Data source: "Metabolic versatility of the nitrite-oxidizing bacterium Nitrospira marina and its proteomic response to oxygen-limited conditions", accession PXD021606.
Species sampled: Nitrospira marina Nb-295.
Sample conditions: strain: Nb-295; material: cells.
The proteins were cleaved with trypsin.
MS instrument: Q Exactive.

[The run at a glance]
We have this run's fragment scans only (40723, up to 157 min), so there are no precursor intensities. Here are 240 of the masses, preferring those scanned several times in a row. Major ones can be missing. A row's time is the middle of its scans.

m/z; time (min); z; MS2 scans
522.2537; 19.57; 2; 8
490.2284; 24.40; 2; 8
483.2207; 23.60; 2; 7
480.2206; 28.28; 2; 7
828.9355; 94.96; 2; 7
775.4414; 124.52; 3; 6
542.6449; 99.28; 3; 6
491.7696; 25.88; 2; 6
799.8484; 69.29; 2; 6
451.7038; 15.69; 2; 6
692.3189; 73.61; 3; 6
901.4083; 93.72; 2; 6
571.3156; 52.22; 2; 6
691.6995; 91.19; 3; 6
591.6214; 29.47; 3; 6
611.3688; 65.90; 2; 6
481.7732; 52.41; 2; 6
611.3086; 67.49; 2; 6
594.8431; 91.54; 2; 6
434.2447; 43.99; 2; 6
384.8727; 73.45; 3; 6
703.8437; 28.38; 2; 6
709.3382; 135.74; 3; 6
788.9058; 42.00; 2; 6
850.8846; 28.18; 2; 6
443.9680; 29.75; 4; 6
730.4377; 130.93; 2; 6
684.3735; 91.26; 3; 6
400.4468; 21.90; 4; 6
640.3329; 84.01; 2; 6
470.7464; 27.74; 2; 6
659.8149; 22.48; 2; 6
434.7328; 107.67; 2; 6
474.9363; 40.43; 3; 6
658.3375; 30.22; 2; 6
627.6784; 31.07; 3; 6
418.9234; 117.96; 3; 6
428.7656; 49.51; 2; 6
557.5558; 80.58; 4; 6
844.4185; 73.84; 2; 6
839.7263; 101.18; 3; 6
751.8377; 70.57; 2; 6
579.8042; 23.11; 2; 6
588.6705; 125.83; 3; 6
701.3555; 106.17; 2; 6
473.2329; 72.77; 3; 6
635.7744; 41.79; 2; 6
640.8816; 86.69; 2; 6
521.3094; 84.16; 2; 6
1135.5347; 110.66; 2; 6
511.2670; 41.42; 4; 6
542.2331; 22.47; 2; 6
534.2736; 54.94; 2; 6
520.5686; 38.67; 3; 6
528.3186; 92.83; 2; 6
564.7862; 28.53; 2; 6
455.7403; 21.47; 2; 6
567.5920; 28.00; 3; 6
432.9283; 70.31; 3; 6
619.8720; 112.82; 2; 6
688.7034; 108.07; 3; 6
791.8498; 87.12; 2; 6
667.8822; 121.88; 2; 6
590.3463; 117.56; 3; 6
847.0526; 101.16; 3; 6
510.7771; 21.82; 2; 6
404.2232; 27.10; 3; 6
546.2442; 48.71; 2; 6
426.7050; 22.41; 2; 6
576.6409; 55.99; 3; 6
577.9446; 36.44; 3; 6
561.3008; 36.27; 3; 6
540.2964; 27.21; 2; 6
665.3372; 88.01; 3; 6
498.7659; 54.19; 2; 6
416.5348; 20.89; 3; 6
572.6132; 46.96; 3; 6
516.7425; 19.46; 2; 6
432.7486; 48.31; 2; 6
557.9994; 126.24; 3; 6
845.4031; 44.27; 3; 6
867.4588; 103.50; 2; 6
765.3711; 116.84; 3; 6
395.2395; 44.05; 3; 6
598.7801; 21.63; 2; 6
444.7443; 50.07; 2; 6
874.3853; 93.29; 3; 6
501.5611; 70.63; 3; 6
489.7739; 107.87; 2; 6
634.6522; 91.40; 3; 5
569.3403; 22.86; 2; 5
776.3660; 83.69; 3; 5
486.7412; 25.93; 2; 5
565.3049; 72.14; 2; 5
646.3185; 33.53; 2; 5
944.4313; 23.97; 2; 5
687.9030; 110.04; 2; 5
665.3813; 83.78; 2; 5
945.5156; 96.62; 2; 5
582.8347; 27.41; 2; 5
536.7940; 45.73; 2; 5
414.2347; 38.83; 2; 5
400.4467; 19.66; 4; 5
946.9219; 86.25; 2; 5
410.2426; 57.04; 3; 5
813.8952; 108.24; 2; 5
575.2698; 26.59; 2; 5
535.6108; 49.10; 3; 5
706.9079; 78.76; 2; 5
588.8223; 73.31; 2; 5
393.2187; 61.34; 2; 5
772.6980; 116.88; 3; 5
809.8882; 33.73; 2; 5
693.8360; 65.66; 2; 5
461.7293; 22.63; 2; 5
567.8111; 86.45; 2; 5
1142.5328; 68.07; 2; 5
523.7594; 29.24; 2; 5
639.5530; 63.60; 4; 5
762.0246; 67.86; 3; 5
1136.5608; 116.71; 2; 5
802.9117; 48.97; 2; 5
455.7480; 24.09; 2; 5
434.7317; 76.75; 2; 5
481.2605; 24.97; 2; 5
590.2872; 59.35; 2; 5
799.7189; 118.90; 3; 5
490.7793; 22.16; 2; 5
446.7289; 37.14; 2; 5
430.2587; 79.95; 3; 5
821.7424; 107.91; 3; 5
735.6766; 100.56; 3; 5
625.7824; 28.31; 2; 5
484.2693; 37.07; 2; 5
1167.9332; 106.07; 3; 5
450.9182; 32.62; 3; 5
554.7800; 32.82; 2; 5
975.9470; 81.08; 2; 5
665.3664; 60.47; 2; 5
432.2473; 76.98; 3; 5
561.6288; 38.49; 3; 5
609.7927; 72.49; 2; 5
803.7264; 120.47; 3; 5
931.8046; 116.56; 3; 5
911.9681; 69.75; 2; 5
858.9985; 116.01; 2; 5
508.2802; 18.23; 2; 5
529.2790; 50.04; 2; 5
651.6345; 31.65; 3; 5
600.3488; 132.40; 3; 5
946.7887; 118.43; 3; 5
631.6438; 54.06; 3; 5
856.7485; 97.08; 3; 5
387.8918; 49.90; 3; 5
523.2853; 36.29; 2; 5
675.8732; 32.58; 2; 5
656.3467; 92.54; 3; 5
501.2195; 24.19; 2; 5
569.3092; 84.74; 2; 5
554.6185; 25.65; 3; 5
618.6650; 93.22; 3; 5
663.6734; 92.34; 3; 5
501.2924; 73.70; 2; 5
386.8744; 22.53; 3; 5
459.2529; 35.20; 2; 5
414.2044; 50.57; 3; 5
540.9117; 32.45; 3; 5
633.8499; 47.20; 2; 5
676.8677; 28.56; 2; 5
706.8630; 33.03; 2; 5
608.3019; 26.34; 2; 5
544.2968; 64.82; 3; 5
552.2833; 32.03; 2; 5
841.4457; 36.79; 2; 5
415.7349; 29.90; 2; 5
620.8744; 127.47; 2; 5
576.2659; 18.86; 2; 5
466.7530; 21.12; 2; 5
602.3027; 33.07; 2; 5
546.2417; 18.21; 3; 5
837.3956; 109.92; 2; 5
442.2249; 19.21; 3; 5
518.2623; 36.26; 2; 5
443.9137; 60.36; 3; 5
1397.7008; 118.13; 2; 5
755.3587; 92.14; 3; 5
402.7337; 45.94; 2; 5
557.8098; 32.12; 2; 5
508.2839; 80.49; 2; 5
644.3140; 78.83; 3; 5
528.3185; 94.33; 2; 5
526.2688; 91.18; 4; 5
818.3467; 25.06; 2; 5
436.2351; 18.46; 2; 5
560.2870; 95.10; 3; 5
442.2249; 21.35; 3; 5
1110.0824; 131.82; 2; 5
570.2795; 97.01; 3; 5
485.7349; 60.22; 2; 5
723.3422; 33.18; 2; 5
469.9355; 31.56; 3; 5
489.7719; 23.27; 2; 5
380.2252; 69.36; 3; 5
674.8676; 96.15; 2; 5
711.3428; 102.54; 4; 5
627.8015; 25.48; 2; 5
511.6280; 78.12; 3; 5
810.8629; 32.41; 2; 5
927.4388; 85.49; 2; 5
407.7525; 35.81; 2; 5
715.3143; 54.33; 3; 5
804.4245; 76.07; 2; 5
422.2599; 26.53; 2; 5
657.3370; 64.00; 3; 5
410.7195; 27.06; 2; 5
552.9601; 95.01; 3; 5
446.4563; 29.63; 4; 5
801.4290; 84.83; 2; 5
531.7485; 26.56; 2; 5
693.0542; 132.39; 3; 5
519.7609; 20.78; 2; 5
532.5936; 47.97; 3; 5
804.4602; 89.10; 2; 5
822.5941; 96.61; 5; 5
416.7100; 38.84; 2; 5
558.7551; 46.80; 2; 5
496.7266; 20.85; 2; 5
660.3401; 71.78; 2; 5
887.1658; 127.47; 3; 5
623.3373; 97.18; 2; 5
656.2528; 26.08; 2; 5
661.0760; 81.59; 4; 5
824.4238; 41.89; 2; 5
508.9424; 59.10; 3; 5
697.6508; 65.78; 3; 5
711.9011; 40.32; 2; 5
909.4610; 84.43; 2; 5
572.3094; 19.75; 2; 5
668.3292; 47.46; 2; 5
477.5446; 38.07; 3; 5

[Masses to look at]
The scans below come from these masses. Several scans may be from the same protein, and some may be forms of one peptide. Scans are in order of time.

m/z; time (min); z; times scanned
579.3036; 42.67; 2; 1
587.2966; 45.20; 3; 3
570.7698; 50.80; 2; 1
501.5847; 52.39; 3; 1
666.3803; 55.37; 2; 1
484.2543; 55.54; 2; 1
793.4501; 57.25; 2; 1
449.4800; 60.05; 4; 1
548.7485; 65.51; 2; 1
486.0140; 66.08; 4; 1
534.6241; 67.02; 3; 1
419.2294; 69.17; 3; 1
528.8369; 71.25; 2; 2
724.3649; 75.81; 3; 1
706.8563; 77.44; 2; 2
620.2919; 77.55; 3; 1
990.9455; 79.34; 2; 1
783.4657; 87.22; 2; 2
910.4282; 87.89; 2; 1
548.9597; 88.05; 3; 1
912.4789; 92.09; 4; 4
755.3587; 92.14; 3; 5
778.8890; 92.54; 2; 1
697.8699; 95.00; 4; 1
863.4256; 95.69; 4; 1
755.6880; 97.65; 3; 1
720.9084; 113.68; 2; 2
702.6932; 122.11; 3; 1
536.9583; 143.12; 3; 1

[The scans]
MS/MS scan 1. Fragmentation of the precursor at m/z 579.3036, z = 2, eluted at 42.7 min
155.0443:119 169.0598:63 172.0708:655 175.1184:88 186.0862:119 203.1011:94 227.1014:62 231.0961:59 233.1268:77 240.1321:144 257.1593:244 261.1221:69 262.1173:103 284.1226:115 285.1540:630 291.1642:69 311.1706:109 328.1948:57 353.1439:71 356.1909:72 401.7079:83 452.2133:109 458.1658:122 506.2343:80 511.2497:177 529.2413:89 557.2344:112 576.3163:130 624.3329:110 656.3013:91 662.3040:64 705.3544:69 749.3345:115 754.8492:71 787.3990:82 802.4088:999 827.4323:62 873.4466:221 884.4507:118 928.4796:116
Proposed peptide: GNLAPEGC[Propionamide]VVK (confidence 0.70); or none of these (confidence 0.30)
Protein: Dihydroxy-acid dehydratase (ilvD, D8PIK5, Nitrospira defluvii), if the peptide is right
Peak labels:
155.0443 119 b2-NH3
169.0598 63 ?
172.0708 655 b2
175.1184 88 ?
186.0862 119 ?
203.1011 94 ?
227.1014 62 int(PE)
231.0961 59 ?
233.1268 77 ?
240.1321 144 ?
257.1593 244 a3
261.1221 69 ?
262.1173 103 ?
284.1226 115 int(PEG)
285.1540 630 b3
291.1642 69 ?
311.1706 109 ?
328.1948 57 a4
353.1439 71 ?
356.1909 72 b4
401.7079 83 y7++
452.2133 109 ?
458.1658 122 int(PEGC[Propionamide])
506.2343 80 ?
511.2497 177 ?
529.2413 89 ?
557.2344 112 int(PEGC[Propionamide]V)
576.3163 130 y5
624.3329 110 ?
656.3013 91 int(PEGC[Propionamide]VV)
662.3040 64 ?
705.3544 69 y6
749.3345 115 ?
754.8492 71 ?
787.3990 82 ?
802.4088 999 y7
827.4323 62 ?
873.4466 221 y8
884.4507 118 ?
928.4796 116 ?

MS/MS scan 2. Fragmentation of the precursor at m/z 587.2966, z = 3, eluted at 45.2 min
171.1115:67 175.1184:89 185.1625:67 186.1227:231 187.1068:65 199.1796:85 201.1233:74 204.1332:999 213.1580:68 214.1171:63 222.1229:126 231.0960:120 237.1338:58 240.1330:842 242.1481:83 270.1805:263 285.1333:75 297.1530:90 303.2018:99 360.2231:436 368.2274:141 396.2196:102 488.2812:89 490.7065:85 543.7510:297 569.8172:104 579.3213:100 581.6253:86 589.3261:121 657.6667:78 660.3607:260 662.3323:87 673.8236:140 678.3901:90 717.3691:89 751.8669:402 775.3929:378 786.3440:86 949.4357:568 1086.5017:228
Proposed peptide: EKGILFHC[Carbamidomethyl]DATQGVGK (confidence 0.98)
Protein: Cysteine desulfurase IscS (iscS, A0ABM8QWA2, Nitrospira defluvii)
Peak labels:
171.1115 67 int(GI)
175.1184 89 ?
185.1625 67 ?
186.1227 231 y2-H2O
187.1068 65 y2-NH3
199.1796 85 ?
201.1233 74 ?
204.1332 999 y2
213.1580 68 ?
214.1171 63 int(GVG)
222.1229 126 ?
231.0960 120 ?
237.1338 58 ?
240.1330 842 b2-H2O
242.1481 83 ?
270.1805 263 ?
285.1333 75 int(FH)
297.1530 90 b3-H2O
303.2018 99 y3
360.2231 436 y4
368.2274 141 ?
396.2196 102 ?
488.2812 89 y5
490.7065 85 ?
543.7510 297 ?
569.8172 104 ?
579.3213 100 ?
581.6253 86 precursor-NH3+++
589.3261 121 y6
657.6667 78 ?
660.3607 260 y7
662.3323 87 ?
673.8236 140 ?
678.3901 90 ?
717.3691 89 ?
751.8669 402 y14++
775.3929 378 y8
786.3440 86 ?
949.4357 568 ?
1086.5017 228 ?

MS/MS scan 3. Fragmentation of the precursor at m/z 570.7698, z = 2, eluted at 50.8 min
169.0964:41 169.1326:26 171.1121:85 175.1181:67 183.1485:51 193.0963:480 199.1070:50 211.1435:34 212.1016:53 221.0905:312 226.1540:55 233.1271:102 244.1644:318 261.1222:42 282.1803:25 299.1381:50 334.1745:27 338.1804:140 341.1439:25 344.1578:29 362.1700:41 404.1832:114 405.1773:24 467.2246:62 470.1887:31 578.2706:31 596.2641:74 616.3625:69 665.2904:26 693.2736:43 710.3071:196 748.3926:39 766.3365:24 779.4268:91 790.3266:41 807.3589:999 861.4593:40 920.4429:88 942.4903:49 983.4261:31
Proposed peptide: GYLPNEEYR (confidence 0.99)
Protein: Probable inorganic carbon transporter subunit DabA (dabA, A0A0K2GFM1, Nitrospira moscoviensis)
Peak labels:
169.0964 41 ?
169.1326 26 ?
171.1121 85 ?
175.1181 67 y1
183.1485 51 int(LP-CO)
193.0963 480 a2
199.1070 50 ?
211.1435 34 int(LP)
212.1016 53 int(PN)
221.0905 312 b2
226.1540 55 ?
233.1271 102 ?
244.1644 318 ?
261.1222 42 ?
282.1803 25 ?
299.1381 50 ?
334.1745 27 b3
338.1804 140 y2
341.1439 25 int(PNE)
344.1578 29 ?
362.1700 41 ?
404.1832 114 y6++
405.1773 24 ?
467.2246 62 y3
470.1887 31 int(PNEE)
578.2706 31 ?
596.2641 74 y4
616.3625 69 ?
665.2904 26 ?
693.2736 43 y5-NH3
710.3071 196 y5
748.3926 39 ?
766.3365 24 ?
779.4268 91 ?
790.3266 41 y6-NH3
807.3589 999 y6
861.4593 40 ?
920.4429 88 y7
942.4903 49 ?
983.4261 31 ?

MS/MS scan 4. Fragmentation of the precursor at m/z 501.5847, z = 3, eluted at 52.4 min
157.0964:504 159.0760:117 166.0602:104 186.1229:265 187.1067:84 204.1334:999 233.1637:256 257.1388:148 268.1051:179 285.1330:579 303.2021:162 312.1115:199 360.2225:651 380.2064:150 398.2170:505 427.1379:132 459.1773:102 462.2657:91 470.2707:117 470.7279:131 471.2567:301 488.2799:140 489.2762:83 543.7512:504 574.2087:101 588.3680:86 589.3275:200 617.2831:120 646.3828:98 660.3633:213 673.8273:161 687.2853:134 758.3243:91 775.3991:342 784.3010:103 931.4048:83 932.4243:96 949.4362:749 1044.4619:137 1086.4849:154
Against scan 2, the neutral mass is about 257.14 Da lighter. Shared peaks include that scan's y2, y3, y4, y5, y6 and y7.
Proposed peptide: GILFHC[Carbamidomethyl]DATQGVGK (confidence 0.99)
Protein: Cysteine desulfurase IscS (iscS, A0ABM8QWA2, Nitrospira defluvii)
Peak labels:
157.0964 504 ?
159.0760 117 ?
166.0602 104 ?
186.1229 265 y2-H2O
187.1067 84 y2-NH3
204.1334 999 y2
233.1637 256 ?
257.1388 148 ?
268.1051 179 ?
285.1330 579 ?
303.2021 162 y3
312.1115 199 ?
360.2225 651 y4
380.2064 150 ?
398.2170 505 int(LFH)
427.1379 132 ?
459.1773 102 ?
462.2657 91 ?
470.2707 117 ?
470.7279 131 ?
471.2567 301 y5-NH3
488.2799 140 y5
489.2762 83 ?
543.7512 504 ?
574.2087 101 ?
588.3680 86 ?
589.3275 200 y6
617.2831 120 ?
646.3828 98 ?
660.3633 213 y7
673.8273 161 ?
687.2853 134 ?
758.3243 91 ?
775.3991 342 ?
784.3010 103 ?
931.4048 83 ?
932.4243 96 ?
949.4362 749 ?
1044.4619 137 ?
1086.4849 154 ?

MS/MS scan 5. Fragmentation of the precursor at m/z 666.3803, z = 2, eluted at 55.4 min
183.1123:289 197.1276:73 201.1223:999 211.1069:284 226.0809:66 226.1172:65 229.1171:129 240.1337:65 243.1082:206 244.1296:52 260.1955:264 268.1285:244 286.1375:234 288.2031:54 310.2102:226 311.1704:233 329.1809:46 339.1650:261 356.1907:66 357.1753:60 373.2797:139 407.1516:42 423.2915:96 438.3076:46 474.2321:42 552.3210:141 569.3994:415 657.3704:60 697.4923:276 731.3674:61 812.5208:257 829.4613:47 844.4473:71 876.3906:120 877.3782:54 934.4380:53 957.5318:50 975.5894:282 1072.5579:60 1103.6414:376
Proposed peptide: EVGAYDKPVLLK (confidence 0.99)
Protein: Phospho-2-dehydro-3-deoxyheptonate aldolase (aroF, A0ABM8QLP9, Nitrospira defluvii)
Peak labels:
183.1123 289 ?
197.1276 73 int(PV)
201.1223 999 a2
211.1069 284 b2-H2O
226.0809 66 ?
226.1172 65 ?
229.1171 129 b2
240.1337 65 ?
243.1082 206 ?
244.1296 52 int(DK)
260.1955 264 y2
268.1285 244 b3-H2O
286.1375 234 b3
288.2031 54 ?
310.2102 226 int(PVL)
311.1704 233 ?
329.1809 46 a4
339.1650 261 b4-H2O
356.1907 66 ?
357.1753 60 b4
373.2797 139 y3
407.1516 42 int(GAYD)
423.2915 96 int(PVLL)
438.3076 46 int(KPVL)
474.2321 42 ?
552.3210 141 y10++
569.3994 415 y5
657.3704 60 precursor-H2O++
697.4923 276 y6
731.3674 61 ?
812.5208 257 y7
829.4613 47 ?
844.4473 71 ?
876.3906 120 ?
877.3782 54 ?
934.4380 53 ?
957.5318 50 ?
975.5894 282 y8
1072.5579 60 b10
1103.6414 376 y10

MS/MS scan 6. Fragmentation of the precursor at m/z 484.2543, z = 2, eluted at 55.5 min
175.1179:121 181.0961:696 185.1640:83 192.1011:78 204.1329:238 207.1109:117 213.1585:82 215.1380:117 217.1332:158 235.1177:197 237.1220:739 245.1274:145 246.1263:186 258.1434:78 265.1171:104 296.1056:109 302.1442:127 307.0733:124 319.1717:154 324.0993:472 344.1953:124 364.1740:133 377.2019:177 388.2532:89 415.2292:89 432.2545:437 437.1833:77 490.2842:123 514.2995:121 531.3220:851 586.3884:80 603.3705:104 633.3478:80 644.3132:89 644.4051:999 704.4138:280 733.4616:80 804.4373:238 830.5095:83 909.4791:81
Proposed peptide: YC[Carbamidomethyl]IVISGR (confidence 0.99)
Protein: Biotin synthase (bioB, A0A0K2GA04, Nitrospira moscoviensis)
Peak labels:
175.1179 121 y1
181.0961 696 ?
185.1640 83 int(IV-CO)
192.1011 78 ?
204.1329 238 ?
207.1109 117 ?
213.1585 82 int(IV)
215.1380 117 ?
217.1332 158 ?
235.1177 197 ?
237.1220 739 ?
245.1274 145 ?
246.1263 186 ?
258.1434 78 int(ISG)
265.1171 104 ?
296.1056 109 a2
302.1442 127 y3-NH3
307.0733 124 ?
319.1717 154 y3
324.0993 472 b2
344.1953 124 ?
364.1740 133 ?
377.2019 177 ?
388.2532 89 ?
415.2292 89 y4-NH3
432.2545 437 y4
437.1833 77 b3
490.2842 123 ?
514.2995 121 y5-NH3
531.3220 851 y5
586.3884 80 ?
603.3705 104 ?
633.3478 80 ?
644.3132 89 ?
644.4051 999 y6
704.4138 280 ?
733.4616 80 ?
804.4373 238 y7
830.5095 83 ?
909.4791 81 ?

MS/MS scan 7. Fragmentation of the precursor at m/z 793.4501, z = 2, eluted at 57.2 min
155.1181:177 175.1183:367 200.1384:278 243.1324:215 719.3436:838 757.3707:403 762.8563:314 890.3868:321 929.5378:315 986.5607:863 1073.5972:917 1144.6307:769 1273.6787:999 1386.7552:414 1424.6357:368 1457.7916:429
Proposed peptide: no peptide assigned

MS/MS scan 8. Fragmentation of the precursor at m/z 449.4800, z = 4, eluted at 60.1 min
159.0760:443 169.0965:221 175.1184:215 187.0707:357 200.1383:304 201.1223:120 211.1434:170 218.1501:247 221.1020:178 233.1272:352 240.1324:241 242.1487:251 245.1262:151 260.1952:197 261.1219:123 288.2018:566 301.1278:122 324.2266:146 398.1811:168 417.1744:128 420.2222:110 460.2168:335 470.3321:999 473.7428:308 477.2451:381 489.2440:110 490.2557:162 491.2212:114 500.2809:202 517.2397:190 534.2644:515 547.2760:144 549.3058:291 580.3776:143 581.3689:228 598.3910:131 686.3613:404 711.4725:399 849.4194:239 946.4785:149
Proposed peptide: not identified

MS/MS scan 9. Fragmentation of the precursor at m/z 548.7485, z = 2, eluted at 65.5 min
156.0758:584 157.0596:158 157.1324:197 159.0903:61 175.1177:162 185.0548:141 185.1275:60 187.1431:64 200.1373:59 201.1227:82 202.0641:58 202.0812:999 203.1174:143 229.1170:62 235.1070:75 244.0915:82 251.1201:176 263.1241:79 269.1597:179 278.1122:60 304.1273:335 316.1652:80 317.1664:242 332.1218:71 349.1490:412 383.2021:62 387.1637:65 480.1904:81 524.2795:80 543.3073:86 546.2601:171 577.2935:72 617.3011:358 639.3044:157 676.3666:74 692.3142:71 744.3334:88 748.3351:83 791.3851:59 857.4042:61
Proposed peptide: SNFMAYNIH (confidence 0.99)
Protein: Pyruvate:ferredoxin oxidoreductase alpha subunit (forA, A0A0K2G835, Nitrospira moscoviensis)
Peak labels:
156.0758 584 y1
157.0596 158 ?
157.1324 197 ?
159.0903 61 ?
175.1177 162 ?
185.0548 141 b2-NH3
185.1275 60 ?
187.1431 64 ?
200.1373 59 ?
201.1227 82 ?
202.0641 58 ?
202.0812 999 b2
203.1174 143 ?
229.1170 62 ?
235.1070 75 int(AY)
244.0915 82 ?
251.1201 176 ?
263.1241 79 ?
269.1597 179 y2
278.1122 60 int(YN)
304.1273 335 ?
316.1652 80 ?
317.1664 242 ?
332.1218 71 b3-NH3
349.1490 412 b3
383.2021 62 y3
387.1637 65 ?
480.1904 81 b4
524.2795 80 ?
543.3073 86 ?
546.2601 171 y4
577.2935 72 ?
617.3011 358 y5
639.3044 157 ?
676.3666 74 ?
692.3142 71 ?
744.3334 88 ?
748.3351 83 y6
791.3851 59 ?
857.4042 61 ?

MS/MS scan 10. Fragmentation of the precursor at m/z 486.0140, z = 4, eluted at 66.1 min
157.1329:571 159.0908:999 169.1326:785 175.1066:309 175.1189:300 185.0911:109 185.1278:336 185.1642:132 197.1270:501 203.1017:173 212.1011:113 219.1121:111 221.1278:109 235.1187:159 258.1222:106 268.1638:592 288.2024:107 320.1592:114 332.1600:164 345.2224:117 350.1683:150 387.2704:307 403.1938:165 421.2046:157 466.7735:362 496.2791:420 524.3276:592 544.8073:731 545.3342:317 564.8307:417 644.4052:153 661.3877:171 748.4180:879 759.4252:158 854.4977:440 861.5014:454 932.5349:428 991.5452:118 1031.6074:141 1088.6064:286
Proposed peptide: none found

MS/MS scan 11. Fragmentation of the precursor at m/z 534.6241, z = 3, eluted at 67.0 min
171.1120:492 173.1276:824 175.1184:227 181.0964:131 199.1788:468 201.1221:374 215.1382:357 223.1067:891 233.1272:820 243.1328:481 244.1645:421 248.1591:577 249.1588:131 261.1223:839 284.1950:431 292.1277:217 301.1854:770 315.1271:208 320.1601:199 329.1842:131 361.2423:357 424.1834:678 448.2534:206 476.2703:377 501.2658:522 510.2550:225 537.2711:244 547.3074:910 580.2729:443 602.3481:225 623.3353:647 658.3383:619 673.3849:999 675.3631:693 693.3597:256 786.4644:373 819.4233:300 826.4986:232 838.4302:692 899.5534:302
Proposed peptide: VKPYYLYQADLTK (confidence 0.99)
Protein: L-lysine 2,3-aminomutase (kamA, A0ABM8RI45, Nitrospira defluvii)
Peak labels:
171.1120 492 ?
173.1276 824 ?
175.1184 227 ?
181.0964 131 ?
199.1788 468 ?
201.1221 374 ?
215.1382 357 ?
223.1067 891 ?
233.1272 820 ?
243.1328 481 ?
244.1645 421 ?
248.1591 577 y2
249.1588 131 ?
261.1223 839 ?
284.1950 431 ?
292.1277 217 ?
301.1854 770 ?
315.1271 208 int(QAD)
320.1601 199 ?
329.1842 131 y6-H2O++
361.2423 357 y3
424.1834 678 int(PYY)
448.2534 206 ?
476.2703 377 y4
501.2658 522 ?
510.2550 225 ?
537.2711 244 int(PYYL)
547.3074 910 y5
580.2729 443 ?
602.3481 225 ?
623.3353 647 ?
658.3383 619 y6-NH3
673.3849 999 ?
675.3631 693 y6
693.3597 256 ?
786.4644 373 ?
819.4233 300 ?
826.4986 232 ?
838.4302 692 y7
899.5534 302 ?

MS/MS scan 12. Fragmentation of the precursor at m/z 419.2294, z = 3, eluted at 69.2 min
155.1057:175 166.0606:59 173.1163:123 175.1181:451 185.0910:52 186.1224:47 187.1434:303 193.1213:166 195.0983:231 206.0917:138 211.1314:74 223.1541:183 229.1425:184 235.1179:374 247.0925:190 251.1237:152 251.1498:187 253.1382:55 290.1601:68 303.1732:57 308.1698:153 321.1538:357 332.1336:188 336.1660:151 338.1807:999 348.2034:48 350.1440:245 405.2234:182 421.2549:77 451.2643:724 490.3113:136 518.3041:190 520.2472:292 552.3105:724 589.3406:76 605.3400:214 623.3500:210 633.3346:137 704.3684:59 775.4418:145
Proposed peptide: DPHLGLATIYR (confidence 0.99)
Protein: Ferric uptake regulation protein (fur, A0A0K2G8T7, Nitrospira moscoviensis)
Peak labels:
155.1057 175 ?
166.0606 59 ?
173.1163 123 ?
175.1181 451 y1
185.0910 52 a2
186.1224 47 ?
187.1434 303 ?
193.1213 166 ?
195.0983 231 ?
206.0917 138 ?
211.1314 74 ?
223.1541 183 int(HL-CO)
229.1425 184 ?
235.1179 374 int(PH)
247.0925 190 ?
251.1237 152 ?
251.1498 187 int(HL)
253.1382 55 ?
290.1601 68 ?
303.1732 57 y5-H2O++
308.1698 153 int(HLG)
321.1538 357 y2-NH3
332.1336 188 b3-H2O
336.1660 151 ?
338.1807 999 y2
348.2034 48 int(PHL)
350.1440 245 b3
405.2234 182 int(PHLG)
421.2549 77 int(HLGL)
451.2643 724 y3
490.3113 136 ?
518.3041 190 int(PHLGL)
520.2472 292 b5
552.3105 724 y4
589.3406 76 int(PHLGLA)
605.3400 214 y5-H2O
623.3500 210 y5
633.3346 137 b6
704.3684 59 b7
775.4418 145 y7-H2O

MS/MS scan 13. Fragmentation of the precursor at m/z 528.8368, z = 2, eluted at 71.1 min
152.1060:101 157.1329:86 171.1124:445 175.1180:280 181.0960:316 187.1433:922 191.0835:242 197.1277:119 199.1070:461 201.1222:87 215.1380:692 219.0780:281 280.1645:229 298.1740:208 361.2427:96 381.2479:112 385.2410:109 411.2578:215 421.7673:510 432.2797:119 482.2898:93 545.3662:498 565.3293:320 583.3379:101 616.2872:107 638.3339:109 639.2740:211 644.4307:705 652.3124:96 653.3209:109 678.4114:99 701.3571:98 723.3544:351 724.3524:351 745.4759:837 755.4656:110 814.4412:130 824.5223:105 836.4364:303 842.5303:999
Proposed peptide: ITPTVLATIK (confidence 0.95)
Protein: a variant or close relative of L-lysine 2,3-aminomutase (kamA, A0ABM8RI45, Nitrospira defluvii)
Peak labels:
152.1060 101 ?
157.1329 86 ?
171.1124 445 int(TP-CO)
175.1180 280 ?
181.0960 316 int(TP-H2O)
187.1433 922 a2
191.0835 242 ?
197.1277 119 b2-H2O
199.1070 461 int(TP)
201.1222 87 int(TV)
215.1380 692 b2
219.0780 281 ?
280.1645 229 int(PTV-H2O)
298.1740 208 int(PTV)
361.2427 96 y3
381.2479 112 ?
385.2410 109 int(TVLA)
411.2578 215 int(PTVL)
421.7673 510 y8++
432.2797 119 y4
482.2898 93 ?
545.3662 498 y5
565.3293 320 ?
583.3379 101 int(PTVLAT)
616.2872 107 ?
638.3339 109 ?
639.2740 211 ?
644.4307 705 y6
652.3124 96 ?
653.3209 109 ?
678.4114 99 b7-H2O
701.3571 98 ?
723.3544 351 ?
724.3524 351 ?
745.4759 837 y7
755.4656 110 ?
814.4412 130 ?
824.5223 105 y8-H2O
836.4364 303 ?
842.5303 999 y8

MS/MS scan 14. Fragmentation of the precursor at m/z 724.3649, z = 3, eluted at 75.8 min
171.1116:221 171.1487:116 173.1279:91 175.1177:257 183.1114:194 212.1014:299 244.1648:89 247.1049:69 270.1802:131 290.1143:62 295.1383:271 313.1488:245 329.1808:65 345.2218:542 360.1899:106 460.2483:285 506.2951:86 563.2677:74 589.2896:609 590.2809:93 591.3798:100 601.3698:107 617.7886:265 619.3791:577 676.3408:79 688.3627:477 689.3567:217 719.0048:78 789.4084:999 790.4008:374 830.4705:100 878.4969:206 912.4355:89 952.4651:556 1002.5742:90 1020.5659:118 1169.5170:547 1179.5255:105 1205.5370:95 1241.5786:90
Proposed peptide: KYTILPNTAGC[Carbamidomethyl]YTVEDAVR (confidence 0.99)
Protein: Thiazole synthase (thiG, A0A0K2GH65, Nitrospira moscoviensis)
Peak labels:
171.1116 221 int(AV)
171.1487 116 ?
173.1279 91 ?
175.1177 257 y1
183.1114 194 ?
212.1014 299 int(PN)
244.1648 89 ?
247.1049 69 ?
270.1802 131 ?
290.1143 62 ?
295.1383 271 int(PNT-H2O)
313.1488 245 int(PNT)
329.1808 65 ?
345.2218 542 y3
360.1899 106 ?
460.2483 285 y4
506.2951 86 b4
563.2677 74 ?
589.2896 609 y5
590.2809 93 ?
591.3798 100 a5
601.3698 107 b5-H2O
617.7886 265 ?
619.3791 577 b5
676.3408 79 ?
688.3627 477 y6
689.3567 217 ?
719.0048 78 ?
789.4084 999 y7
790.4008 374 ?
830.4705 100 b7
878.4969 206 ?
912.4355 89 ?
952.4651 556 y8
1002.5742 90 ?
1020.5659 118 ?
1169.5170 547 y10
1179.5255 105 ?
1205.5370 95 ?
1241.5786 90 ?

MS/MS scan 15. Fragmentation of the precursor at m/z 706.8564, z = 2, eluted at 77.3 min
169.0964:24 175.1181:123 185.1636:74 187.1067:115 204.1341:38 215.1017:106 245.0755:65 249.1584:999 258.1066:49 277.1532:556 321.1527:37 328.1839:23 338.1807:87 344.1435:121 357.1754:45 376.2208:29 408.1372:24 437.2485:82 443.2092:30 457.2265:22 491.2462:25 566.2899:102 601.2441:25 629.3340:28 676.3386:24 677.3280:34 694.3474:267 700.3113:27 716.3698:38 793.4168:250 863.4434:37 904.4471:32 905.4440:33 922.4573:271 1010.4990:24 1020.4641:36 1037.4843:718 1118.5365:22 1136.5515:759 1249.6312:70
Proposed peptide: no peptide assigned

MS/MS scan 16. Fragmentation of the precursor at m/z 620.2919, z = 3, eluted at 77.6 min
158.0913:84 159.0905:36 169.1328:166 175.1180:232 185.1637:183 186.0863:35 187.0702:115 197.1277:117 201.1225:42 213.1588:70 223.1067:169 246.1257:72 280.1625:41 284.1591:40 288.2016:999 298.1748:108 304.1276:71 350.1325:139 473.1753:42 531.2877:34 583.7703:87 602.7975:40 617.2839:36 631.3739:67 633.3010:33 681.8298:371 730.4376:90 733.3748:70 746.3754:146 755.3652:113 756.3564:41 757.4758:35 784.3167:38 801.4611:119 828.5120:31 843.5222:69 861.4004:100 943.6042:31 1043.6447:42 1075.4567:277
Proposed peptide: EGYFPVAPTDTQQDIR with a sodium ion in place of a proton (+21.982 Da); the site is not settled (confidence 0.90)
Protein: Glutamine synthetase (glnA, A0ABM8R7N7, Nitrospira defluvii)
Peak labels:
158.0913 84 y1-NH3
159.0905 36 ?
169.1328 166 int(PV-CO)
175.1180 232 y1
185.1637 183 ?
186.0863 35 ?
187.0702 115 b2
197.1277 117 int(PV)
201.1225 42 ?
213.1588 70 ?
223.1067 169 ?
246.1257 72 ?
280.1625 41 ?
284.1591 40 ?
288.2016 999 y2
298.1748 108 ?
304.1276 71 ?
350.1325 139 b3
473.1753 42 ?
531.2877 34 y4
583.7703 87 y10++
602.7975 40 ?
617.2839 36 ?
631.3739 67 ?
633.3010 33 y11++
681.8298 371 y12++
730.4376 90 ?
733.3748 70 ?
746.3754 146 ?
755.3652 113 y13++
756.3564 41 ?
757.4758 35 ?
784.3167 38 ?
801.4611 119 ?
828.5120 31 ?
843.5222 69 ?
861.4004 100 b8
943.6042 31 ?
1043.6447 42 ?
1075.4567 277 ?

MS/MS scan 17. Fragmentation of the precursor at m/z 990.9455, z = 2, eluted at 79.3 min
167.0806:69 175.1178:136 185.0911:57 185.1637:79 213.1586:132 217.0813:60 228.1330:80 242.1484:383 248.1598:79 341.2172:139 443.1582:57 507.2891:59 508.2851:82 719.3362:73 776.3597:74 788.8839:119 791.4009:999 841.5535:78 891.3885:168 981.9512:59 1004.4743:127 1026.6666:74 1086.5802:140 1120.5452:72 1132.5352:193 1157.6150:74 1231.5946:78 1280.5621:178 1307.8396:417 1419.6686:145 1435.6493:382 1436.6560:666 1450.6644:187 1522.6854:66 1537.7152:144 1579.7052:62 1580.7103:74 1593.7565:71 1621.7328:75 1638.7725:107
Proposed peptide: no reliable match

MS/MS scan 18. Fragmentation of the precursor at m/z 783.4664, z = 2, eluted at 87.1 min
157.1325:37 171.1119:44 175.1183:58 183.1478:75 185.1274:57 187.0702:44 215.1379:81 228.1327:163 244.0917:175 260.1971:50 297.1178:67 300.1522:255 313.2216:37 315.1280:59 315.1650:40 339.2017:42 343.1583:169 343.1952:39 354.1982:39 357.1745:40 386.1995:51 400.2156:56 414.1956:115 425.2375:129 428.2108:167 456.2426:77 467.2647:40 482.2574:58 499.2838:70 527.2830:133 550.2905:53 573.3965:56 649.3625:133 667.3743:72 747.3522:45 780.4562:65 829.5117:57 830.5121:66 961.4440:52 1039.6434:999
Proposed peptide: LADAGVPLGAQTVLLK (confidence 0.90)
Protein: L-lysine 2,3-aminomutase (kamA, A0ABM8RI45, Nitrospira defluvii)
Peak labels:
157.1325 37 a2
171.1119 44 int(LG)
175.1183 58 ?
183.1478 75 ?
185.1274 57 b2
187.0702 44 int(AD)
215.1379 81 ?
228.1327 163 int(AGV)
244.0917 175 int(DAG)
260.1971 50 y2
297.1178 67 ?
300.1522 255 b3
313.2216 37 ?
315.1280 59 int(ADAG)
315.1650 40 ?
339.2017 42 int(PLGA)
343.1583 169 int(DAGV)
343.1952 39 ?
354.1982 39 ?
357.1745 40 ?
386.1995 51 ?
400.2156 56 a5
414.1956 115 ?
425.2375 129 ?
428.2108 167 b5
456.2426 77 ?
467.2647 40 ?
482.2574 58 ?
499.2838 70 a6
527.2830 133 b6
550.2905 53 ?
573.3965 56 y5
649.3625 133 ?
667.3743 72 ?
747.3522 45 ?
780.4562 65 ?
829.5117 57 y8
830.5121 66 ?
961.4440 52 ?
1039.6434 999 y10

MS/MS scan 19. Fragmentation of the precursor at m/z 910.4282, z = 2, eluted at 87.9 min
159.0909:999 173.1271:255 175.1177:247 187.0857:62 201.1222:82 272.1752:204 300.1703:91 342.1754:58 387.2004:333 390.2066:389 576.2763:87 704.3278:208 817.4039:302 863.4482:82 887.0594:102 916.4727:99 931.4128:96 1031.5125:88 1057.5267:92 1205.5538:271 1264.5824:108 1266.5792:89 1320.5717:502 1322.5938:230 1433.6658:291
Proposed peptide: SIWIDC[Propionamide]DVIQADGGTR (confidence 0.90)
Protein: Ribonuclease PH (rph, A0A0K2GCU8, Nitrospira moscoviensis)
Peak labels:
159.0909 999 imm W
173.1271 255 a2
175.1177 247 y1
187.0857 62 ?
201.1222 82 b2
272.1752 204 int(IW-CO)
300.1703 91 int(IW)
342.1754 58 ?
387.2004 333 b3
390.2066 389 y4
576.2763 87 y6
704.3278 208 y7
817.4039 302 y8
863.4482 82 ?
887.0594 102 ?
916.4727 99 y9
931.4128 96 ?
1031.5125 88 y10
1057.5267 92 ?
1205.5538 271 y11
1264.5824 108 ?
1266.5792 89 ?
1320.5717 502 y12
1322.5938 230 ?
1433.6658 291 y13

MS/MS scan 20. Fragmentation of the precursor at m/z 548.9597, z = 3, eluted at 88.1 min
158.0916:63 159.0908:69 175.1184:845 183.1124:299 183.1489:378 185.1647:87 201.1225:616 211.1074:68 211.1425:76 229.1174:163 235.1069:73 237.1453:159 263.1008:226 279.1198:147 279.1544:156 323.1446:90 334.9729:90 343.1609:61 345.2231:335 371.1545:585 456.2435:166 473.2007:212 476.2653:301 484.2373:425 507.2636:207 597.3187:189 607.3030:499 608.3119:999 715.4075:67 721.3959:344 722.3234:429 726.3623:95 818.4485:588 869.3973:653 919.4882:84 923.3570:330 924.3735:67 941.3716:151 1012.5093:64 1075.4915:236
Proposed peptide: PSGEIIETPITANFR (confidence 0.99)
Protein: DNA-directed RNA polymerase subunit beta' (rpoC, D8PCU5, Nitrospira defluvii)
Peak labels:
158.0916 63 y1-NH3
159.0908 69 ?
175.1184 845 y1
183.1124 299 ?
183.1489 378 int(PI-CO)
185.1647 87 ?
201.1225 616 ?
211.1074 68 ?
211.1425 76 int(PI)
229.1174 163 ?
235.1069 73 ?
237.1453 159 ?
263.1008 226 ?
279.1198 147 ?
279.1544 156 ?
323.1446 90 ?
334.9729 90 ?
343.1609 61 a4
345.2231 335 ?
371.1545 585 b4
456.2435 166 a5
473.2007 212 ?
476.2653 301 ?
484.2373 425 b5
507.2636 207 y4
597.3187 189 b6
607.3030 499 ?
608.3119 999 y5
715.4075 67 ?
721.3959 344 y6
722.3234 429 ?
726.3623 95 b7
818.4485 588 y7
869.3973 653 ?
919.4882 84 y8
923.3570 330 ?
924.3735 67 ?
941.3716 151 ?
1012.5093 64 ?
1075.4915 236 ?

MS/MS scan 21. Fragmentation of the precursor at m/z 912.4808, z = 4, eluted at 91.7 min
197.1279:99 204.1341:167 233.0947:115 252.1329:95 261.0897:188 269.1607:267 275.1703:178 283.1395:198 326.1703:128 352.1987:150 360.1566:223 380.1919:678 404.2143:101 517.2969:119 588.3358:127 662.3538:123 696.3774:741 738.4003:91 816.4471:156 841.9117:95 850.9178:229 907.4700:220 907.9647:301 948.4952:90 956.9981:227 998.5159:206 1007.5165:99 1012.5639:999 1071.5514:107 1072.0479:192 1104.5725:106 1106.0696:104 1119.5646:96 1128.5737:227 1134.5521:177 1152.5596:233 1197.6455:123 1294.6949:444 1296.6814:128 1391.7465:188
Proposed peptide: ELMVQVHDTVPHTVNVVTAGNPPGQPIEVALEAGK (confidence 0.60); or none of these (confidence 0.40)
Protein: Plastocyanin-like domain-containing protein (NSPZN2_160026, A0ABN7LIR6, Nitrospira defluvii), if the peptide is right
Peak labels:
197.1279 99 ?
204.1341 167 y2
233.0947 115 ?
252.1329 95 int(PPG)
261.0897 188 ?
269.1607 267 ?
275.1703 178 y3
283.1395 198 int(PGQ)
326.1703 128 ?
352.1987 150 ?
360.1566 223 ?
380.1919 678 int(PPGQ)
404.2143 101 y4
517.2969 119 y5
588.3358 127 y6
662.3538 123 ?
696.3774 741 ?
738.4003 91 ?
816.4471 156 y8
841.9117 95 b15-H2O++
850.9178 229 b15++
907.4700 220 ?
907.9647 301 precursor-H2O++++
948.4952 90 ?
956.9981 227 ?
998.5159 206 ?
1007.5165 99 ?
1012.5639 999 ?
1071.5514 107 ?
1072.0479 192 ?
1104.5725 106 ?
1106.0696 104 ?
1119.5646 96 ?
1128.5737 227 ?
1134.5521 177 b10-H2O
1152.5596 233 b10
1197.6455 123 ?
1294.6949 444 ?
1296.6814 128 ?
1391.7465 188 ?

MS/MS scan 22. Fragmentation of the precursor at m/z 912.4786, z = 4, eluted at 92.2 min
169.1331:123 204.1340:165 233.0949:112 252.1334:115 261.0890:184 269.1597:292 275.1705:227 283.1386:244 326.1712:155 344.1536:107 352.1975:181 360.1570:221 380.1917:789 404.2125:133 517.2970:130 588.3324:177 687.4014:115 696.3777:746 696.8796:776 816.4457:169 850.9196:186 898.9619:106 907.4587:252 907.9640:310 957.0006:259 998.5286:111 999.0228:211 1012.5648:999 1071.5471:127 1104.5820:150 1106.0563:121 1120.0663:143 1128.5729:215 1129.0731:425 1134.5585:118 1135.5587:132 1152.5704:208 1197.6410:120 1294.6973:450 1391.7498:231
Proposed peptide: ELMVQVHDTVPHTVNVVTAGNPPGQPIEVALEAGK (confidence 0.90)
Protein: Plastocyanin-like domain-containing protein (NSPZN2_160026, A0ABN7LIR6, Nitrospira defluvii)
Peak labels:
169.1331 123 ?
204.1340 165 y2
233.0949 112 ?
252.1334 115 int(PPG)
261.0890 184 ?
269.1597 292 ?
275.1705 227 y3
283.1386 244 int(PGQ)
326.1712 155 ?
344.1536 107 int(TAGN)
352.1975 181 ?
360.1570 221 ?
380.1917 789 int(PPGQ)
404.2125 133 y4
517.2970 130 y5
588.3324 177 y6
687.4014 115 y7
696.3777 746 ?
696.8796 776 ?
816.4457 169 y8
850.9196 186 b15++
898.9619 106 ?
907.4587 252 ?
907.9640 310 precursor-H2O++++
957.0006 259 ?
998.5286 111 ?
999.0228 211 ?
1012.5648 999 ?
1071.5471 127 ?
1104.5820 150 ?
1106.0563 121 ?
1120.0663 143 ?
1128.5729 215 ?
1129.0731 425 ?
1134.5585 118 b10-H2O
1135.5587 132 b10-H2O M+1
1152.5704 208 b10
1197.6410 120 ?
1294.6973 450 ?
1391.7498 231 ?

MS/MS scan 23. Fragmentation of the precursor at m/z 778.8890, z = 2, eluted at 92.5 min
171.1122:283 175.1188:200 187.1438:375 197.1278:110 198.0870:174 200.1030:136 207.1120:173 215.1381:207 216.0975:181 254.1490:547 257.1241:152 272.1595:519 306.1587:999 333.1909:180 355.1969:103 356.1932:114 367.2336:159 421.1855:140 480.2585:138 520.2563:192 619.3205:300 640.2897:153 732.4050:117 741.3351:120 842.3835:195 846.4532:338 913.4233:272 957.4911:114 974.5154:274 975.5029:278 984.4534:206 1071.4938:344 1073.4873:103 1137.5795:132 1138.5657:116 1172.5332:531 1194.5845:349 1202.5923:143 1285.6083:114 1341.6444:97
Proposed peptide: no peptide assigned

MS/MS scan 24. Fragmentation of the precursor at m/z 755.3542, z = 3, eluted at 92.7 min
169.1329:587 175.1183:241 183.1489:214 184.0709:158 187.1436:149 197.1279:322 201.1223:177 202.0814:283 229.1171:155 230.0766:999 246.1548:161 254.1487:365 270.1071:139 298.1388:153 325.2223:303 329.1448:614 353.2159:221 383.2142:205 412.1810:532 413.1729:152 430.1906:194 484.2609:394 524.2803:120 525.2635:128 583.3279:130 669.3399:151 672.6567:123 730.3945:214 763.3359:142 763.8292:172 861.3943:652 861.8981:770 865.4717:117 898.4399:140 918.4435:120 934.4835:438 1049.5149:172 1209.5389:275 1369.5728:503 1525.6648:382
Proposed peptide: NDVTLPVGVC[Carbamidomethyl]C[Carbamidomethyl]DGFFVTHAR (confidence 0.99)
Protein: Pyruvate:ferredoxin oxidoreductase alpha subunit (forA, A0A0K2G835, Nitrospira moscoviensis)
Peak labels:
169.1329 587 int(PV-CO)
175.1183 241 y1
183.1489 214 ?
184.0709 158 ?
187.1436 149 ?
197.1279 322 int(PV)
201.1223 177 int(VT)
202.0814 283 a2
229.1171 155 ?
230.0766 999 b2
246.1548 161 y2
254.1487 365 int(PVG)
270.1071 139 ?
298.1388 153 ?
325.2223 303 ?
329.1448 614 b3
353.2159 221 int(PVGV)
383.2142 205 y3
412.1810 532 b4-H2O
413.1729 152 ?
430.1906 194 b4
484.2609 394 y4
524.2803 120 ?
525.2635 128 y9++
583.3279 130 y5
669.3399 151 ?
672.6567 123 ?
730.3945 214 y6
763.3359 142 y13++
763.8292 172 ?
861.3943 652 y15++
861.8981 770 y15++ M+1
865.4717 117 ?
898.4399 140 ?
918.4435 120 ?
934.4835 438 y8
1049.5149 172 y9
1209.5389 275 y10
1369.5728 503 y11
1525.6648 382 y13

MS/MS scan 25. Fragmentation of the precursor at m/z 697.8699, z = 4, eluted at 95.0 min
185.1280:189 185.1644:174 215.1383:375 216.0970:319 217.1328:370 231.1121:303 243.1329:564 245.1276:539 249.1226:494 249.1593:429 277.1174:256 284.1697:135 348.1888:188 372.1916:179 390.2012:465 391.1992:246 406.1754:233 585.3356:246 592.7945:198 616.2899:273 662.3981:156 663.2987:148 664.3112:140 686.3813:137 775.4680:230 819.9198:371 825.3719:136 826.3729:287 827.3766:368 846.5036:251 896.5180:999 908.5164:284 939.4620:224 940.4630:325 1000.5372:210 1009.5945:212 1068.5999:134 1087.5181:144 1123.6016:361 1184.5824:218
Proposed peptide: unassigned

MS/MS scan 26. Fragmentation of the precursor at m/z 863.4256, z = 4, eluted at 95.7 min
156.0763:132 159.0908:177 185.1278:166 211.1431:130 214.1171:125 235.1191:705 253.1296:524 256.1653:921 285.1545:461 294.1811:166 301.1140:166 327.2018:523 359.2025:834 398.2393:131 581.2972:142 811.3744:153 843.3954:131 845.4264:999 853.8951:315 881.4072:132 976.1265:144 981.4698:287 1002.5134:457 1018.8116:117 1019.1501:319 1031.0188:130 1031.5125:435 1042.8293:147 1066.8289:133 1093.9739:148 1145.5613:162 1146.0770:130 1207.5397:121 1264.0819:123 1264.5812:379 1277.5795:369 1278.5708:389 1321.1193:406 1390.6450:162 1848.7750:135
Proposed peptide: AAIAAGADGLLIEVHSNPEC[Carbamidomethyl]ALC[Carbamidomethyl]DGEESIRPSK (confidence 0.90)
Protein: Phospho-2-dehydro-3-deoxyheptonate aldolase (aroF, A0ABM8QLP9, Nitrospira defluvii)
Peak labels:
156.0763 132 ?
159.0908 177 ?
185.1278 166 ?
211.1431 130 ?
214.1171 125 ?
235.1191 705 ?
253.1296 524 ?
256.1653 921 b3
285.1545 461 ?
294.1811 166 ?
301.1140 166 int(GADG)
327.2018 523 b4
359.2025 834 ?
398.2393 131 b5
581.2972 142 ?
811.3744 153 y14++
843.3954 131 ?
845.4264 999 ?
853.8951 315 ?
881.4072 132 ?
976.1265 144 ?
981.4698 287 ?
1002.5134 457 y9
1018.8116 117 ?
1019.1501 319 ?
1031.0188 130 b21++
1031.5125 435 ?
1042.8293 147 ?
1066.8289 133 ?
1093.9739 148 ?
1145.5613 162 ?
1146.0770 130 ?
1207.5397 121 y21++
1264.0819 123 y22++
1264.5812 379 ?
1277.5795 369 y11
1278.5708 389 ?
1321.1193 406 ?
1390.6450 162 ?
1848.7750 135 ?

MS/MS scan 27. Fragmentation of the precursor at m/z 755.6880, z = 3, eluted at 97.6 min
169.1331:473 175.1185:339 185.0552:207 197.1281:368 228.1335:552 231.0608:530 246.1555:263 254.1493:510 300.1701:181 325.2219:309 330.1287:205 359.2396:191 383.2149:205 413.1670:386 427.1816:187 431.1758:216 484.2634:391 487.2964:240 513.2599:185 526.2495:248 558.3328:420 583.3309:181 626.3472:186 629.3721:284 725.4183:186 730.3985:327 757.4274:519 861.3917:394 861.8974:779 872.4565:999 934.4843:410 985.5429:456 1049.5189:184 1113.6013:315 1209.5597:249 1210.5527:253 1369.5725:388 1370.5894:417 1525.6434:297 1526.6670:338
Against scan 24, the neutral mass is about 1.00 Da heavier. Recurring here: scan 24's y4, y5, y6, y8, y9, y10, y11 and y15++.
Proposed peptide: N[Deamidated]DVTLPVGVC[Carbamidomethyl]C[Carbamidomethyl]DGFFVTHAR (confidence 0.98)
Protein: Pyruvate:ferredoxin oxidoreductase alpha subunit (forA, A0A0K2G835, Nitrospira moscoviensis)
Peak labels:
169.1331 473 int(PV-CO)
175.1185 339 y1
185.0552 207 ?
197.1281 368 int(PV)
228.1335 552 ?
231.0608 530 b2
246.1555 263 y2
254.1493 510 int(PVG)
300.1701 181 ?
325.2219 309 ?
330.1287 205 b3
359.2396 191 ?
383.2149 205 y3
413.1670 386 b4-H2O
427.1816 187 ?
431.1758 216 b4
484.2634 391 y4
487.2964 240 ?
513.2599 185 ?
526.2495 248 b5-H2O
558.3328 420 ?
583.3309 181 y5
626.3472 186 ?
629.3721 284 ?
725.4183 186 ?
730.3985 327 y6
757.4274 519 ?
861.3917 394 y15++
861.8974 779 y15++ M+1
872.4565 999 ?
934.4843 410 y8
985.5429 456 ?
1049.5189 184 y9
1113.6013 315 ?
1209.5597 249 y10
1210.5527 253 y10 M+1
1369.5725 388 y11
1370.5894 417 ?
1525.6434 297 ?
1526.6670 338 ?

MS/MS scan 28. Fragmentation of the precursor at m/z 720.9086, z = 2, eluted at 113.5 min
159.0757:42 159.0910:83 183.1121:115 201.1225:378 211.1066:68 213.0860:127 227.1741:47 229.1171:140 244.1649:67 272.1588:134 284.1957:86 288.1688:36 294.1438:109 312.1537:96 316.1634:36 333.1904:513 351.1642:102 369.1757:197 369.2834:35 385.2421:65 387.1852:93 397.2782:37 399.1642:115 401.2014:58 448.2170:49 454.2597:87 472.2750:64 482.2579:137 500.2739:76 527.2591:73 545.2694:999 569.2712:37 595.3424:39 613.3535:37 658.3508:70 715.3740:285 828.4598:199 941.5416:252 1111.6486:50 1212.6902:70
Proposed peptide: LSADLLALPPFQR (confidence 0.60); or SALEVLAANGIQVR (confidence 0.20); or none of these (confidence 0.20)
Protein: Putative Quinol-cytochrome c reductase, FeS subunit, modulated with PRC-barrel (Modular protein) (NITMOv2_0734, A0A0K2G8A8, Nitrospira moscoviensis), if the peptide is right
Peak labels for the leading candidate:
159.0757 42 ?
159.0910 83 ?
183.1121 115 b2-H2O
201.1225 378 b2
211.1066 68 ?
213.0860 127 ?
227.1741 47 ?
229.1171 140 ?
244.1649 67 a3
272.1588 134 b3
284.1957 86 ?
288.1688 36 ?
294.1438 109 ?
312.1537 96 ?
316.1634 36 ?
333.1904 513 ?
351.1642 102 ?
369.1757 197 b4-H2O
369.2834 35 ?
385.2421 65 ?
387.1852 93 b4
397.2782 37 ?
399.1642 115 ?
401.2014 58 ?
448.2170 49 ?
454.2597 87 ?
472.2750 64 a5
482.2579 137 b5-H2O
500.2739 76 b5
527.2591 73 ?
545.2694 999 ?
569.2712 37 ?
595.3424 39 b6-H2O
613.3535 37 b6
658.3508 70 ?
715.3740 285 ?
828.4598 199 y7
941.5416 252 y8
1111.6486 50 ?
1212.6902 70 ?

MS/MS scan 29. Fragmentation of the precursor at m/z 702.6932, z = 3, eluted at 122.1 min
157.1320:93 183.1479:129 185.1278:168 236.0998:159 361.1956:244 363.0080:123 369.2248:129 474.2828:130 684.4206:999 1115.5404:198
Proposed peptide: IASMSFLLQNSDDPIIWR (confidence 0.90)
Protein: Iron-sulfur cluster carrier protein (NSPZN2_30009, A0ABM8RE17, Nitrospira defluvii)
Peak labels:
157.1320 93 a2
183.1479 129 ?
185.1278 168 b2
236.0998 159 ?
361.1956 244 y2
363.0080 123 ?
369.2248 129 ?
474.2828 130 y3
684.4206 999 y5
1115.5404 198 y9

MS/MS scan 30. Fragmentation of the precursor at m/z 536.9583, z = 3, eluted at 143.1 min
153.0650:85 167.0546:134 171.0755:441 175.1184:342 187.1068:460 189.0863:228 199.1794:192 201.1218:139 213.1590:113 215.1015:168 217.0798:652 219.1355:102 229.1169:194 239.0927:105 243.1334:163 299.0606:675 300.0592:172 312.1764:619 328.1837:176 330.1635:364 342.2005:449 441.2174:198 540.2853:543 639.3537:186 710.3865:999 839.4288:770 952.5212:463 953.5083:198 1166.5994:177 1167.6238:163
Proposed peptide: TDLLDVLEAVVEHR (confidence 0.50); or TDLLDVIEAVVEHR (confidence 0.50)
Protein: Phosphoribosylamine--glycine ligase (purD, A0A0K2GC88, Nitrospira moscoviensis)
Peak labels for the leading candidate:
153.0650 85 ?
167.0546 134 ?
171.0755 441 ?
175.1184 342 y1
187.1068 460 int(DV-CO)
189.0863 228 a2
199.1794 192 ?
201.1218 139 int(DL-CO)
213.1590 113 int(VL)
215.1015 168 int(DV)
217.0798 652 b2
219.1355 102 ?
229.1169 194 int(DL)
239.0927 105 ?
243.1334 163 int(LE)
299.0606 675 ?
300.0592 172 ?
312.1764 619 y2
328.1837 176 int(LDV)
330.1635 364 b3
342.2005 449 int(DLL)
441.2174 198 y3
540.2853 543 y4
639.3537 186 y5
710.3865 999 y6
839.4288 770 y7
952.5212 463 y8
953.5083 198 ?
1166.5994 177 y10
1167.6238 163 ?

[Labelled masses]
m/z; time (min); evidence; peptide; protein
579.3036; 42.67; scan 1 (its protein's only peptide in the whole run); GNLAPEGC[Propionamide]VVK (uncertain); ilvD, if the peptide is right (rests on one peptide)
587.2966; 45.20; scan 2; EKGILFHC[Carbamidomethyl]DATQGVGK; iscS
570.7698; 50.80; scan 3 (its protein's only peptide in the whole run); GYLPNEEYR; dabA (rests on one peptide)
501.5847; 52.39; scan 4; GILFHC[Carbamidomethyl]DATQGVGK; iscS
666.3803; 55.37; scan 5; EVGAYDKPVLLK; aroF
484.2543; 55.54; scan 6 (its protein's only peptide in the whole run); YC[Carbamidomethyl]IVISGR; bioB (rests on one peptide)
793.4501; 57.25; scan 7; unassigned; -
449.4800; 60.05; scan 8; unassigned; -
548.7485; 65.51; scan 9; SNFMAYNIH; forA
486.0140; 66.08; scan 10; unassigned; -
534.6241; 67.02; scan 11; VKPYYLYQADLTK; kamA
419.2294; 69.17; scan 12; DPHLGLATIYR; fur
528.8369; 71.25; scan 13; ITPTVLATIK; a variant or close relative of kamA
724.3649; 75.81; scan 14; KYTILPNTAGC[Carbamidomethyl]YTVEDAVR; thiG
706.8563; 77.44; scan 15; unassigned; -
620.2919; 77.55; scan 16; EGYFPVAPTDTQQDIR + a sodium ion in place of a proton (+21.982 Da) (site open); glnA
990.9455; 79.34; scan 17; unassigned; -
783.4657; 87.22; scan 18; LADAGVPLGAQTVLLK; kamA
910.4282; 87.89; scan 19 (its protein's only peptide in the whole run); SIWIDC[Propionamide]DVIQADGGTR; rph (rests on one peptide)
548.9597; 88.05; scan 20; PSGEIIETPITANFR; rpoC
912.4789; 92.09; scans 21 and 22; ELMVQVHDTVPHTVNVVTAGNPPGQPIEVALEAGK; Plastocyanin-like domain-containing protein (A0ABN7LIR6)
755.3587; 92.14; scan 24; NDVTLPVGVC[Carbamidomethyl]C[Carbamidomethyl]DGFFVTHAR; forA
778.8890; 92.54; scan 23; unassigned; -
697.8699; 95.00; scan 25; unassigned; -
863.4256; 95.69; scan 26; AAIAAGADGLLIEVHSNPEC[Carbamidomethyl]ALC[Carbamidomethyl]DGEESIRPSK; aroF
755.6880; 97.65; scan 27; N[Deamidated]DVTLPVGVC[Carbamidomethyl]C[Carbamidomethyl]DGFFVTHAR; forA
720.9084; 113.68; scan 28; LSADLLALPPFQR (uncertain); Putative Quinol-cytochrome c reductase, FeS subunit, modulated with PRC-barrel (Modular protein) (A0A0K2G8A8), if the peptide is right
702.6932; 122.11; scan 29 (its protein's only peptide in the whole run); IASMSFLLQNSDDPIIWR; Iron-sulfur cluster carrier protein (A0ABM8RE17) (rests on one peptide)
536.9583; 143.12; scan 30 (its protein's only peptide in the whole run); TDLLDVLEAVVEHR (I or L uncertain); purD (rests on one peptide)

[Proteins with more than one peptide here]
- Scans 2 and 4: 2 peptides of Cysteine desulfurase IscS (iscS, A0ABM8QWA2, Nitrospira defluvii). These scans cover residues 171-186 of its 405 residues.
- Scans 5 and 26: 2 peptides of Phospho-2-dehydro-3-deoxyheptonate aldolase (aroF, A0ABM8QLP9, Nitrospira defluvii). These scans cover residues 196-207 and 286-318 of its 337 residues.
- Scans 9, 24 and 27: 2 peptides of Pyruvate:ferredoxin oxidoreductase alpha subunit (forA, A0A0K2G835, Nitrospira moscoviensis). These scans cover residues 204-223 and 266-274 of its 444 residues.
- Scans 11, 13 and 18: 3 peptides of L-lysine 2,3-aminomutase (kamA, A0ABM8RI45, Nitrospira defluvii) or of its close relatives.